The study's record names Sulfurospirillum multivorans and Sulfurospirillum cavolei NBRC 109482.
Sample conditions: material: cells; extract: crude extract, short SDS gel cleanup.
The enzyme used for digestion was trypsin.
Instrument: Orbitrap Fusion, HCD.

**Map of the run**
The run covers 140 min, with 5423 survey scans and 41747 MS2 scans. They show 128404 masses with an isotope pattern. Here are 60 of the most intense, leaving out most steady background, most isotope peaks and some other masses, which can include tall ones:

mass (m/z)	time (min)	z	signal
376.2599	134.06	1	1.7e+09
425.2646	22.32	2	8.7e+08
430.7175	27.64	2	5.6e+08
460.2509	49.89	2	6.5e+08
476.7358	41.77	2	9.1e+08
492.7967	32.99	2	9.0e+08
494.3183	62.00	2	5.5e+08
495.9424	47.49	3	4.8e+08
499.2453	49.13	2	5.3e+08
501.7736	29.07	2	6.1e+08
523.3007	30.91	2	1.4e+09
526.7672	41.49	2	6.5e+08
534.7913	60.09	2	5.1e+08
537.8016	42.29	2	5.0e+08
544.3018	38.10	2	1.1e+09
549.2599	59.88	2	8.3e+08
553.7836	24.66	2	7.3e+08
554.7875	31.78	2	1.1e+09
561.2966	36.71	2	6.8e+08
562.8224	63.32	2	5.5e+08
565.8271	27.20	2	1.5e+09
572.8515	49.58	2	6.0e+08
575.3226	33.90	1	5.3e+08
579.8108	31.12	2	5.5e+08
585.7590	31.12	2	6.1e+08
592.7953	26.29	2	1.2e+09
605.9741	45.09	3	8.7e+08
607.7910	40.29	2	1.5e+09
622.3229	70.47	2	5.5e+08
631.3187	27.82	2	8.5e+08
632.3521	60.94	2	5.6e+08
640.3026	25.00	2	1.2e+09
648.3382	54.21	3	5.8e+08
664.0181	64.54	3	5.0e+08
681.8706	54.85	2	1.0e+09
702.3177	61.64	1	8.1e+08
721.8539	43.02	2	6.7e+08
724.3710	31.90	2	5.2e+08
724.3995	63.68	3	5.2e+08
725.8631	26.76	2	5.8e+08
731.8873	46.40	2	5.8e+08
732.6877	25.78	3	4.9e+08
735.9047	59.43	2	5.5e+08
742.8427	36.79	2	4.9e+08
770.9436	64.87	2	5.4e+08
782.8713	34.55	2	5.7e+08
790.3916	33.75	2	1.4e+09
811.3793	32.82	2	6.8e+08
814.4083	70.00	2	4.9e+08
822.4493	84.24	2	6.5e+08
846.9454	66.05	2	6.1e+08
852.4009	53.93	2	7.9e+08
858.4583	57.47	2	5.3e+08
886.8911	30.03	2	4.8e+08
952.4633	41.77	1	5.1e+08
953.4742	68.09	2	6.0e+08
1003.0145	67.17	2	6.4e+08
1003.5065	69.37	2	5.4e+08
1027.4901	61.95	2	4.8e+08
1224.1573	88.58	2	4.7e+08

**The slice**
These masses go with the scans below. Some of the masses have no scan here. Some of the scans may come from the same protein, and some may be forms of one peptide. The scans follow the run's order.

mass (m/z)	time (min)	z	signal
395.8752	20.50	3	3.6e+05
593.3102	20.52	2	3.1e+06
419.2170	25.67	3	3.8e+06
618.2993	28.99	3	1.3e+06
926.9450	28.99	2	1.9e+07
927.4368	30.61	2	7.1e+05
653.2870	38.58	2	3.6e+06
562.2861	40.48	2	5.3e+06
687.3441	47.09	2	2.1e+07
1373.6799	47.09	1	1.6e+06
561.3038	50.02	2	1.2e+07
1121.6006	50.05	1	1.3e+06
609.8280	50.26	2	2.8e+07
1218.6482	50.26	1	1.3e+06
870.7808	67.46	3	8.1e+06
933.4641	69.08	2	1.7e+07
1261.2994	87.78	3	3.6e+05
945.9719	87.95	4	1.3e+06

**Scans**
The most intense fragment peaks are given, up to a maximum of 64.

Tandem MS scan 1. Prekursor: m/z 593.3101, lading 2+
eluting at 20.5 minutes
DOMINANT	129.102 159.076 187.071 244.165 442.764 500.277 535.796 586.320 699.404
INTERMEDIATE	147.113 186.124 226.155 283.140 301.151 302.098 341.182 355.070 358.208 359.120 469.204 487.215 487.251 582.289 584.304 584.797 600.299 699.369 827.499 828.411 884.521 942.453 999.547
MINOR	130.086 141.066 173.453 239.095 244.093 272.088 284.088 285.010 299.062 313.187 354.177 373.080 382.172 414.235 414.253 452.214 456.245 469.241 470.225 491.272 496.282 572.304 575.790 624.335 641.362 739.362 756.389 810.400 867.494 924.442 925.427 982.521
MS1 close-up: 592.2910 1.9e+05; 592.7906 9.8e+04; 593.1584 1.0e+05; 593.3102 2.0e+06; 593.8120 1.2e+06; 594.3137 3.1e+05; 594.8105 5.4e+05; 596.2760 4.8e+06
Labelled peaks: [(147.113, "y1"), (244.165, "y2"), (358.208, "y3"), (487.251, "y4"), (586.320, "y5"), (699.404, "y6"), (827.499, "y7"), (414.253, "y7(2+)"), (884.521, "y8"), (442.764, "y8(2+)"), (999.547, "y9"), (500.277, "y9(2+)"), (535.796, "y10(2+)"), (187.071, "b2"), (302.098, "b3"), (359.120, "b4"), (487.215, "b5"), (600.299, "b6"), (699.369, "b7"), (828.411, "b8"), (942.453, "b9"), (129.102, "y1-H2O"), (130.086, "y1-NH3"), (226.155, "y2-H2O"), (341.182, "y3-NH3"), (469.241, "y4-H2O"), (470.225, "y4-NH3"), (867.494, "y8-NH3"), (982.521, "y9-NH3"), (491.272, "y9-H2O(2+)"), (284.088, "b3-H2O"), (469.204, "b5-H2O"), (582.289, "b6-H2O"), (810.400, "b8-H2O"), (924.442, "b9-H2O"), (925.427, "b9-NH3"), (159.076, "a2"), (572.304, "a6"), (584.304, "parent-H2O(2+)"), (584.797, "parent-NH3(2+)"), (186.124, "GK internal"), (244.093, "EN internal"), (301.151, "DGK internal"), (414.235, "DGKL internal"), (456.245, "LVEN internal")]
Sequence: DADGKLVENPK
Confidence: firm, 99%
Source protein: Ribonucleotide reductase of class III (Anaerobic), large subunit (nrdD, A0AA86AIQ1)

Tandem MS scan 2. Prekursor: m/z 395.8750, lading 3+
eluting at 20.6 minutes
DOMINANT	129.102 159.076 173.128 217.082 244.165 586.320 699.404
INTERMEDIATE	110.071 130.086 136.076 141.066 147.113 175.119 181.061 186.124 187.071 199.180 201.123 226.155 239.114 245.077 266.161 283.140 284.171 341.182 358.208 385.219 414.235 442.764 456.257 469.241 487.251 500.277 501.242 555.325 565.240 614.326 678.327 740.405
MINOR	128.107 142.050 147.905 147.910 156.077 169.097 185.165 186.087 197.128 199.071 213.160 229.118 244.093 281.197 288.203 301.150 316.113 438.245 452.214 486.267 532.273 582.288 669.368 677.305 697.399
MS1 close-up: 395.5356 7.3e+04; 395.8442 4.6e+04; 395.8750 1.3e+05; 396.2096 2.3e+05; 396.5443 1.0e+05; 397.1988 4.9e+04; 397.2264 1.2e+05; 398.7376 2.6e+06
Same neutral mass as scan 1, in a different charge state and at about the same time. Recurring here: scan 1's y1, y2, y3, y4, y5, y6, y8(2+) and y9(2+).
Labelled peaks: [(147.113, "y1"), (244.165, "y2"), (358.208, "y3"), (487.251, "y4"), (586.320, "y5"), (699.404, "y6"), (442.764, "y8(2+)"), (500.277, "y9(2+)"), (187.071, "b2"), (129.102, "y1-H2O"), (130.086, "y1-NH3"), (226.155, "y2-H2O"), (341.182, "y3-NH3"), (469.241, "y4-H2O"), (582.288, "b6-H2O"), (159.076, "a2"), (244.093, "ADG internal"), (301.150, "DGK internal"), (414.235, "DGKL internal")]
Sequence: DADGKLVENPK
Confidence: firm, 99%
Source protein: Ribonucleotide reductase of class III (Anaerobic), large subunit (nrdD, A0AA86AIQ1)

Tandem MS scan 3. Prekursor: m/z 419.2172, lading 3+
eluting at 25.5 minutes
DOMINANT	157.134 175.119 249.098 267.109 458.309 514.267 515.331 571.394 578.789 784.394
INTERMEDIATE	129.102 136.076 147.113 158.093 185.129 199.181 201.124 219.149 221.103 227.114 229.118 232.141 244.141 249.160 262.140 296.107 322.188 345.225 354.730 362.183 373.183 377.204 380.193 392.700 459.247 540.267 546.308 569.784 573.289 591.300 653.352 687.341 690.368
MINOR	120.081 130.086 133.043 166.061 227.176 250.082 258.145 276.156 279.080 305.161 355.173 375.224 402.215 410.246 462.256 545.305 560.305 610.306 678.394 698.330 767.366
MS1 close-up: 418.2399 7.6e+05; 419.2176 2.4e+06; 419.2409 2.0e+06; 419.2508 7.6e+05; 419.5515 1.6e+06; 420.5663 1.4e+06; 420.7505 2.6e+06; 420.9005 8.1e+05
Labelled peaks: [(175.119, "y1"), (322.188, "y2"), (459.247, "y3"), (687.341, "y5"), (784.394, "y6"), (392.700, "y6(2+)"), (514.267, "y8(2+)"), (578.789, "y9(2+)"), (229.118, "b2"), (158.093, "y1-NH3"), (305.161, "y2-NH3"), (767.366, "y6-NH3"), (569.784, "y9-H2O(2+)"), (201.124, "a2"), (355.173, "ESR-H2O internal"), (373.183, "ESR internal"), (120.081, "Imm-F")]
Sequence: VESRPPMHFR
Confidence: firm, 99%
Source protein: Ribonucleotide reductase of class III (Anaerobic), large subunit (nrdD, A0AA86AIQ1)

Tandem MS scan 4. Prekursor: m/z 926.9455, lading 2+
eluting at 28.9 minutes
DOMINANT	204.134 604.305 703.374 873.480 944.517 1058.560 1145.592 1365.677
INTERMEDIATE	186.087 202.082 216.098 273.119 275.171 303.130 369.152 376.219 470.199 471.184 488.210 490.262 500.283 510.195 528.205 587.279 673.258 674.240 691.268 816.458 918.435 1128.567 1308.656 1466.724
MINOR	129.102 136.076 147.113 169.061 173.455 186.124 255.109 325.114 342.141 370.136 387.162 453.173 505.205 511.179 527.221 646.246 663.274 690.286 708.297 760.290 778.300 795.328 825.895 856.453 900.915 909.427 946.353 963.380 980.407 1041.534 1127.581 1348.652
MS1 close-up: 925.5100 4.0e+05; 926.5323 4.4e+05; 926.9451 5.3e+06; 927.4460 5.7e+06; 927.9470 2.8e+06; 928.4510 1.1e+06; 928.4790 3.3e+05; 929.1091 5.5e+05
Labelled peaks: [(147.113, "y1"), (204.134, "y2"), (275.171, "y3"), (376.219, "y4"), (490.262, "y5"), (604.305, "y6"), (703.374, "y7"), (816.458, "y8"), (873.480, "y9"), (944.517, "y10"), (1058.560, "y11"), (1145.592, "y12"), (1308.656, "y13"), (1365.677, "y14"), (1466.724, "y15"), (186.087, "b2"), (273.119, "b3"), (387.162, "b4"), (488.210, "b5"), (708.297, "b7"), (795.328, "b8"), (980.407, "b10"), (129.102, "y1-H2O"), (186.124, "y2-H2O"), (587.279, "y6-NH3"), (856.453, "y9-NH3"), (1041.534, "y11-NH3"), (1127.581, "y12-H2O"), (1128.567, "y12-NH3"), (1348.652, "y14-NH3"), (825.895, "y17-NH3(2+)"), (169.061, "b2-NH3"), (255.109, "b3-H2O"), (369.152, "b4-H2O"), (370.136, "b4-NH3"), (470.199, "b5-H2O"), (471.184, "b5-NH3"), (527.221, "b6-H2O"), (528.205, "b6-NH3"), (690.286, "b7-H2O"), (691.268, "b7-NH3"), (778.300, "b8-NH3"), (963.380, "b10-NH3"), (918.435, "parent-NH3(2+)"), (202.082, "NS internal"), (216.098, "NT internal"), (303.130, "SNT internal"), (136.076, "Imm-Y")]
Sequence: ANSNTGYSNAGLVNNTAGK
Confidence: firm, 99%
Source protein: Ribonucleotide reductase of class III (Anaerobic), large subunit (nrdD, A0AA86AIQ1)

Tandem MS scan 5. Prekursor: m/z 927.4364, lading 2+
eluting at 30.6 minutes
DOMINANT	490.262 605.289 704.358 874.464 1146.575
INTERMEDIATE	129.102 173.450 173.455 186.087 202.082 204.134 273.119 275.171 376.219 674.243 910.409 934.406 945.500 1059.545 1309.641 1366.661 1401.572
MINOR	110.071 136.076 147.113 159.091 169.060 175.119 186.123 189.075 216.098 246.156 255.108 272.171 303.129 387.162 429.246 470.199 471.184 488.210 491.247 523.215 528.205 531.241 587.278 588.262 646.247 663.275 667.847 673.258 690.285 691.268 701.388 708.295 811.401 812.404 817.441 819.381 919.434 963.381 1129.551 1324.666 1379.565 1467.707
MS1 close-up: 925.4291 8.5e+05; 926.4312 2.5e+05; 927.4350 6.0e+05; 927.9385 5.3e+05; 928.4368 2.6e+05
Compared with scan 4, this peptide measures about 0.98 Da heavier. Shared peaks include scan 4's b3, b4, b5, b7, y1, y2, y3 and y4. Moved by the same mass: that scan's y5 to 491.247, y6 to 605.289, y7 to 704.358, y8 to 817.441, y9 to 874.464.
Labelled peaks: [(147.113, "y1"), (204.134, "y2"), (275.171, "y3"), (376.219, "y4"), (491.247, "y5"), (605.289, "y6"), (704.358, "y7"), (817.441, "y8"), (874.464, "y9"), (945.500, "y10"), (1059.545, "y11"), (1146.575, "y12"), (1309.641, "y13"), (1366.661, "y14"), (1467.707, "y15"), (186.087, "b2"), (273.119, "b3"), (387.162, "b4"), (488.210, "b5"), (708.295, "b7"), (129.102, "y1-H2O"), (186.123, "y2-H2O"), (587.278, "y6-H2O"), (588.262, "y6-NH3"), (1129.551, "y12-NH3"), (169.060, "b2-NH3"), (255.108, "b3-H2O"), (470.199, "b5-H2O"), (471.184, "b5-NH3"), (528.205, "b6-NH3"), (690.285, "b7-H2O"), (691.268, "b7-NH3"), (963.381, "b10-NH3"), (202.082, "NS internal"), (216.098, "NT internal"), (303.129, "SNT internal"), (136.076, "Imm-Y")]
Sequence: ANSNTGYSNAGLVNN[Deamidated]TAGK
Confidence: tentative, 55%
Close rivals: ANSNTGYSNAGLVN[Deamidated]NTAGK, tentative, 40%
Source protein: Ribonucleotide reductase of class III (Anaerobic), large subunit (nrdD, A0AA86AIQ1)

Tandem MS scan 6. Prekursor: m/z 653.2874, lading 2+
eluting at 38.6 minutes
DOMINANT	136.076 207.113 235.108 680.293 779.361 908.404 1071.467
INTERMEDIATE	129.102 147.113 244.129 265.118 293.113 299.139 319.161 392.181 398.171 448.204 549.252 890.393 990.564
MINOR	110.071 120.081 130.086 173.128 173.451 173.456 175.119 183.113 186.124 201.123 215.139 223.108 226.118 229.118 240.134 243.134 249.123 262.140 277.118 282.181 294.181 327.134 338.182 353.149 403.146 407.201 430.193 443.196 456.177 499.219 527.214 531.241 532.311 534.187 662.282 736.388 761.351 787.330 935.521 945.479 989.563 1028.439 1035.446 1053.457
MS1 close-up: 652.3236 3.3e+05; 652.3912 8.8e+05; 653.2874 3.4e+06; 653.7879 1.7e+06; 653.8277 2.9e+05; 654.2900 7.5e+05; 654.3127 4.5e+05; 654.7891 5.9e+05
Labelled peaks: [(147.113, "y1"), (262.140, "y2"), (319.161, "y3"), (448.204, "y4"), (549.252, "y5"), (680.293, "y6"), (779.361, "y7"), (908.404, "y8"), (1071.467, "y9"), (235.108, "b2"), (398.171, "b3"), (527.214, "b4"), (129.102, "y1-H2O"), (130.086, "y1-NH3"), (244.129, "y2-H2O"), (430.193, "y4-H2O"), (531.241, "y5-H2O"), (662.282, "y6-H2O"), (761.351, "y7-H2O"), (890.393, "y8-H2O"), (1053.457, "y9-H2O"), (207.113, "a2"), (499.219, "a4"), (201.123, "EV-CO internal"), (229.118, "EV internal"), (265.118, "YE-CO internal"), (293.113, "YE internal"), (299.139, "YY-CO internal"), (327.134, "YY internal"), (392.181, "YEV internal"), (403.146, "TEGD internal"), (456.177, "YYE internal"), (136.076, "Imm-Y")]
Sequence: AYYEVMTEGDK
Confidence: firm, 99%
Source protein: Ribonucleotide reductase of class III (Anaerobic), large subunit (nrdD, A0AA86AIQ1)

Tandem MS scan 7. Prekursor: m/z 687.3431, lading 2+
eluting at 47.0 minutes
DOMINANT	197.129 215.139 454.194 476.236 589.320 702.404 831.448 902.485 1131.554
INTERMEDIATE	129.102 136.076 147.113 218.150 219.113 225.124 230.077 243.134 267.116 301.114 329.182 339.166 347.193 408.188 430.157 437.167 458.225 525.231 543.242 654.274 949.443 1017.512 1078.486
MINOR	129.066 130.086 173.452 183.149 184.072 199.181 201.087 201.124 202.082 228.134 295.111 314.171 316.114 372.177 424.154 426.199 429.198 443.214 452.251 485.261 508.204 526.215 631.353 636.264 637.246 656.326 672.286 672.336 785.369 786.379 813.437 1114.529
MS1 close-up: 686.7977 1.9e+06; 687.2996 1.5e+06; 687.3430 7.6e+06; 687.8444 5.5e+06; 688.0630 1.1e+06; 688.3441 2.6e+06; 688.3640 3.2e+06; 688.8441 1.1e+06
Labelled peaks: [(147.113, "y1"), (218.150, "y2"), (347.193, "y3"), (476.236, "y4"), (589.320, "y5"), (702.404, "y6"), (831.448, "y7"), (902.485, "y8"), (1017.512, "y9"), (1131.554, "y10"), (243.134, "b2"), (543.242, "b5"), (672.286, "b6"), (785.369, "b7"), (129.102, "y1-H2O"), (130.086, "y1-NH3"), (201.124, "y2-NH3"), (458.225, "y4-H2O"), (813.437, "y7-H2O"), (1114.529, "y10-NH3"), (225.124, "b2-H2O"), (339.166, "b3-H2O"), (454.194, "b4-H2O"), (525.231, "b5-H2O"), (526.215, "b5-NH3"), (654.274, "b6-H2O"), (215.139, "a2"), (329.182, "a3"), (201.087, "AE internal"), (202.082, "ND-CO internal"), (228.134, "IN internal"), (230.077, "ND internal"), (301.114, "NDA internal"), (314.171, "AEL internal"), (316.114, "DAE internal"), (372.177, "IEE internal"), (429.198, "DAEL internal"), (430.157, "NDAE internal"), (443.214, "IEEA internal"), (485.261, "ELIE internal")]
Sequence: EINDAELIEEAK
Confidence: firm, 99%
Source protein: Ribonucleotide reductase of class III (Anaerobic), large subunit (nrdD, A0AA86AIQ1)

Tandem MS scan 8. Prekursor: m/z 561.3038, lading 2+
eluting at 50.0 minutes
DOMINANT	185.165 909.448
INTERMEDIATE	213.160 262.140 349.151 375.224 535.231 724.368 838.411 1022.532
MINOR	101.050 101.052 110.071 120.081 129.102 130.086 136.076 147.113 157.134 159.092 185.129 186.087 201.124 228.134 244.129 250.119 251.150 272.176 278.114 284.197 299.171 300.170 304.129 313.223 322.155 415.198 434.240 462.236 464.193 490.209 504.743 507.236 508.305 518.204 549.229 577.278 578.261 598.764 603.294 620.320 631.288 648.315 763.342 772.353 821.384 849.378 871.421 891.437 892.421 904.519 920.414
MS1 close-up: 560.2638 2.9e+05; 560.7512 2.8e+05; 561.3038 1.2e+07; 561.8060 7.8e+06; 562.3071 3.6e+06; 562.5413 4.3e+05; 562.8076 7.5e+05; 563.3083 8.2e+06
Labelled peaks: [(147.113, "y1"), (262.140, "y2"), (375.224, "y3"), (724.368, "y5"), (838.411, "y6"), (909.448, "y7"), (1022.532, "y8"), (213.160, "b2"), (284.197, "b3"), (129.102, "y1-H2O"), (130.086, "y1-NH3"), (244.129, "y2-H2O"), (821.384, "y6-NH3"), (891.437, "y7-H2O"), (892.421, "y7-NH3"), (185.165, "a2"), (157.134, "IA-CO internal"), (185.129, "IA internal"), (186.087, "AN internal"), (250.119, "NY-CO internal"), (272.176, "WL-CO internal"), (278.114, "NY internal"), (299.171, "IAN internal"), (300.170, "WL internal"), (349.151, "ANY internal"), (415.198, "WLD internal"), (462.236, "IANY internal"), (464.193, "NYW internal"), (535.231, "ANYW internal"), (577.278, "NYWL internal"), (578.261, "YWLD internal"), (136.076, "Imm-Y"), (159.092, "Imm-W")]
Sequence: VIANYWLDK
Confidence: firm, 99%
Source protein: Ribonucleotide reductase of class III (Anaerobic), large subunit (nrdD, A0AA86AIQ1)

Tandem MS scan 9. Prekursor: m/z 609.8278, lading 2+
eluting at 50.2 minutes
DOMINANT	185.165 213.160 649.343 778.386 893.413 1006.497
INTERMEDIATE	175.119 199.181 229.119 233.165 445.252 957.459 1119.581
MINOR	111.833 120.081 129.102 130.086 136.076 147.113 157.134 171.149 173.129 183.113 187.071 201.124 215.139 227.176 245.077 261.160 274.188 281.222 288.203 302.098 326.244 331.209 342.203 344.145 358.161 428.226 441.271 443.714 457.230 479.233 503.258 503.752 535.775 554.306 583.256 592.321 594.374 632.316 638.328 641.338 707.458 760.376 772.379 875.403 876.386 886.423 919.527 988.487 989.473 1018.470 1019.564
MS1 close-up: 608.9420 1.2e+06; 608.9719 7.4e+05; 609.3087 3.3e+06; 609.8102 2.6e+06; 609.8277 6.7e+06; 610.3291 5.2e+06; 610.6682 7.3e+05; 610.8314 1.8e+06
Labelled peaks: [(175.119, "y1"), (274.188, "y2"), (331.209, "y3"), (445.252, "y4"), (592.321, "y5"), (649.343, "y6"), (778.386, "y7"), (893.413, "y8"), (1006.497, "y9"), (503.752, "y9(2+)"), (1119.581, "y10"), (213.160, "b2"), (326.244, "b3"), (441.271, "b4"), (428.226, "y4-NH3"), (632.316, "y6-NH3"), (760.376, "y7-H2O"), (875.403, "y8-H2O"), (876.386, "y8-NH3"), (988.487, "y9-H2O"), (989.473, "y9-NH3"), (185.165, "a2"), (187.071, "EG internal"), (199.181, "LL-CO internal"), (201.124, "LD-CO internal"), (227.176, "LL internal"), (229.119, "LD internal"), (245.077, "DE internal"), (302.098, "DEG internal"), (342.203, "LLD internal"), (358.161, "LDE internal"), (120.081, "Imm-F")]
Sequence: VLLDEGFNGVR
Confidence: firm, 99%
Source protein: Ribonucleotide reductase of class III (Anaerobic), large subunit (nrdD, A0AA86AIQ1)

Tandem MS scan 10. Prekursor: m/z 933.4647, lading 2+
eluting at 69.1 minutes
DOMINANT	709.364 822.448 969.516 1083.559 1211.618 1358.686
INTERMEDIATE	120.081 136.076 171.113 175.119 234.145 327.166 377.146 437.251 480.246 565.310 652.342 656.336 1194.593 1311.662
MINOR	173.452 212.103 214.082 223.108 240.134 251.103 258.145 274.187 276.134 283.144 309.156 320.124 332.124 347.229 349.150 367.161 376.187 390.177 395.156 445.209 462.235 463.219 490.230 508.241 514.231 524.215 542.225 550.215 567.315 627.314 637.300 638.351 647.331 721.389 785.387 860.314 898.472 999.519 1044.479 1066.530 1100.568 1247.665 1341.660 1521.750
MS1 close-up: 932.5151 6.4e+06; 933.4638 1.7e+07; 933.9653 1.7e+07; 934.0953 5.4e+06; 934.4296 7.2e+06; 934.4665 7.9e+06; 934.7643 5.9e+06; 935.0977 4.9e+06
Labelled peaks: [(175.119, "y1"), (274.187, "y2"), (437.251, "y3"), (565.310, "y4"), (652.342, "y5"), (709.364, "y6"), (822.448, "y7"), (969.516, "y8"), (1083.559, "y9"), (1211.618, "y10"), (1358.686, "y11"), (1521.750, "y12"), (171.113, "b2"), (258.145, "b3"), (508.241, "b5"), (1044.479, "b9"), (1066.530, "y9-NH3"), (1194.593, "y10-NH3"), (1341.660, "y11-NH3"), (240.134, "b3-H2O"), (327.166, "b4-H2O"), (490.230, "b5-H2O"), (637.300, "b6-H2O"), (480.246, "a5"), (223.108, "SY-CO internal"), (251.103, "SY internal"), (276.134, "FQ internal"), (390.177, "FQN internal"), (395.156, "GSSY internal"), (120.081, "Imm-F"), (136.076, "Imm-Y")]
Sequence: IGSSYFQNFIGSQYVR
Confidence: firm, 99%
Source protein: Ribonucleotide reductase of class III (Anaerobic), large subunit (nrdD, A0AA86AIQ1)

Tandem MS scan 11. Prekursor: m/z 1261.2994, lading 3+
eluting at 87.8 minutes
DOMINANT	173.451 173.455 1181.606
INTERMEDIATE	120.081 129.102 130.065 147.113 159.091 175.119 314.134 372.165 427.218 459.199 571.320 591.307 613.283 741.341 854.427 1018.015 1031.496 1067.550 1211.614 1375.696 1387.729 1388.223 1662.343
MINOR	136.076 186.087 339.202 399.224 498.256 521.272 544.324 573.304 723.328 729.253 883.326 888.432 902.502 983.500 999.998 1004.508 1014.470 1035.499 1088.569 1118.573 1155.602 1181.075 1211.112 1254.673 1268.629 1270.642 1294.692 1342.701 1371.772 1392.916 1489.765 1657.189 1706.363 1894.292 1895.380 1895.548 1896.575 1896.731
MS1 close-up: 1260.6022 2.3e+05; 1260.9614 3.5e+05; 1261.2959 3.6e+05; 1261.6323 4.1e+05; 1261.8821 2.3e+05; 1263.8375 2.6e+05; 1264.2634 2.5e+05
Labelled peaks: [(147.113, "y1"), (544.324, "y4"), (983.500, "y8"), (1181.606, "y10"), (591.307, "y10(2+)"), (1294.692, "y11"), (1018.015, "y18(2+)"), (1067.550, "y19(2+)"), (1211.112, "y21(2+)"), (1268.629, "y22(2+)"), (1375.696, "y24(2+)"), (372.165, "b3"), (459.199, "b4"), (1031.496, "b9"), (129.102, "y1-H2O"), (1014.470, "b9-NH3"), (314.134, "PTD internal"), (339.202, "QIP internal"), (399.224, "TVPT internal"), (427.218, "PTDL internal"), (498.256, "PTDLA internal"), (573.304, "PFTNI internal"), (613.283, "PTDLAD internal"), (120.081, "Imm-F"), (159.091, "Imm-W"), (1211.614, "y21(2+) isotope")]
Sequence: WGQSPFTNITIDWTVPTDLADQIPTSSQHHLFK picked at isotope +1
Confidence: good, 90%
Source protein: Ribonucleotide reductase of class III (Anaerobic), large subunit (nrdD, A0AA86AIQ1)

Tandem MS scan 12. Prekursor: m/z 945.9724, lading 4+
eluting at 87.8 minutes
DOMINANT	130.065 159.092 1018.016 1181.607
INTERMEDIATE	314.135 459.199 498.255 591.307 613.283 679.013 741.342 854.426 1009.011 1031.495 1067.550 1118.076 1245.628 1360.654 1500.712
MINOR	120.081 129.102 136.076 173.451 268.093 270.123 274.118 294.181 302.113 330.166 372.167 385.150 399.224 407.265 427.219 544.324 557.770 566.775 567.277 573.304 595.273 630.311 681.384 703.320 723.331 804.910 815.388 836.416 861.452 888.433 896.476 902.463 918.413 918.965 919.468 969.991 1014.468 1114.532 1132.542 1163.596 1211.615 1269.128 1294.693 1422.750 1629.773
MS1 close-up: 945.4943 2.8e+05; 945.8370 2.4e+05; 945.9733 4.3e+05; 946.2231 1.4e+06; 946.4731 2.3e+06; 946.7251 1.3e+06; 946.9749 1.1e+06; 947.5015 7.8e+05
Labelled peaks: [(294.181, "y2"), (407.265, "y3"), (544.324, "y4"), (681.384, "y5"), (896.476, "y7"), (1181.607, "y10"), (591.307, "y10(2+)"), (1294.693, "y11"), (1422.750, "y12"), (804.910, "y14(2+)"), (861.452, "y15(2+)"), (918.965, "y16(2+)"), (1018.016, "y18(2+)"), (679.013, "y18(3+)"), (1067.550, "y19(2+)"), (1118.076, "y20(2+)"), (372.167, "b3"), (459.199, "b4"), (703.320, "b6"), (918.413, "b8"), (1031.495, "b9"), (1132.542, "b10"), (1245.628, "b11"), (1360.654, "b12"), (129.102, "y1-H2O"), (1163.596, "y10-H2O"), (1009.011, "y18-H2O(2+)"), (1014.468, "b9-NH3"), (1114.532, "b10-H2O"), (1629.773, "b14-H2O"), (274.118, "DW-CO internal"), (302.113, "DW internal"), (314.135, "PTD internal"), (330.166, "TID internal"), (399.224, "TVPT internal"), (427.219, "PTDL internal"), (498.255, "PTDLA internal"), (573.304, "PFTNI internal"), (613.283, "PTDLAD internal"), (120.081, "Imm-F"), (159.092, "Imm-W"), (919.468, "y16(2+) isotope")]
Sequence: WGQSPFTNITIDWTVPTDLADQIPTSSQHHLFK
Confidence: firm, 99%
Source protein: Ribonucleotide reductase of class III (Anaerobic), large subunit (nrdD, A0AA86AIQ1)

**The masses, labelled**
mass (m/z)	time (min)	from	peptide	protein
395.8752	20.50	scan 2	DADGKLVENPK	nrdD
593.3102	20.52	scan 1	DADGKLVENPK	nrdD
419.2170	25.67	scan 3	VESRPPMHFR	nrdD
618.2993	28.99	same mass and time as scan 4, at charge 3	ANSNTGYSNAGLVNNTAGK	nrdD
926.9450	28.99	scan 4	ANSNTGYSNAGLVNNTAGK	nrdD
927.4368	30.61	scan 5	ANSNTGYSNAGLVNN[Deamidated]TAGK (site uncertain)	nrdD
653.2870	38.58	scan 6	AYYEVMTEGDK	nrdD
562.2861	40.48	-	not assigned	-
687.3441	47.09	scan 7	EINDAELIEEAK	nrdD
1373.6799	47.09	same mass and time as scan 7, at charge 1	EINDAELIEEAK	nrdD
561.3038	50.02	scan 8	VIANYWLDK	nrdD
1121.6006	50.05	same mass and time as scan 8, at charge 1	VIANYWLDK	nrdD
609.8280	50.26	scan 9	VLLDEGFNGVR	nrdD
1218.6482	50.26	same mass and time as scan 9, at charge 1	VLLDEGFNGVR	nrdD
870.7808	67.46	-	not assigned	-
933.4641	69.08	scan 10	IGSSYFQNFIGSQYVR	nrdD
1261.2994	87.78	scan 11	WGQSPFTNITIDWTVPTDLADQIPTSSQHHLFK picked at isotope +1	nrdD
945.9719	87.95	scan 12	WGQSPFTNITIDWTVPTDLADQIPTSSQHHLFK	nrdD

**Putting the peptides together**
- Scans 1, 2, 3, 4, 5, 6, 7, 8, 9, 10, 11 and 12: 9 peptides of Ribonucleotide reductase of class III (Anaerobic), large subunit (nrdD, A0AA86AIQ1). These scans cover residues 121-148, 182-192, 195-204, 265-309, 334-344 and 379-405 of its 701 residues.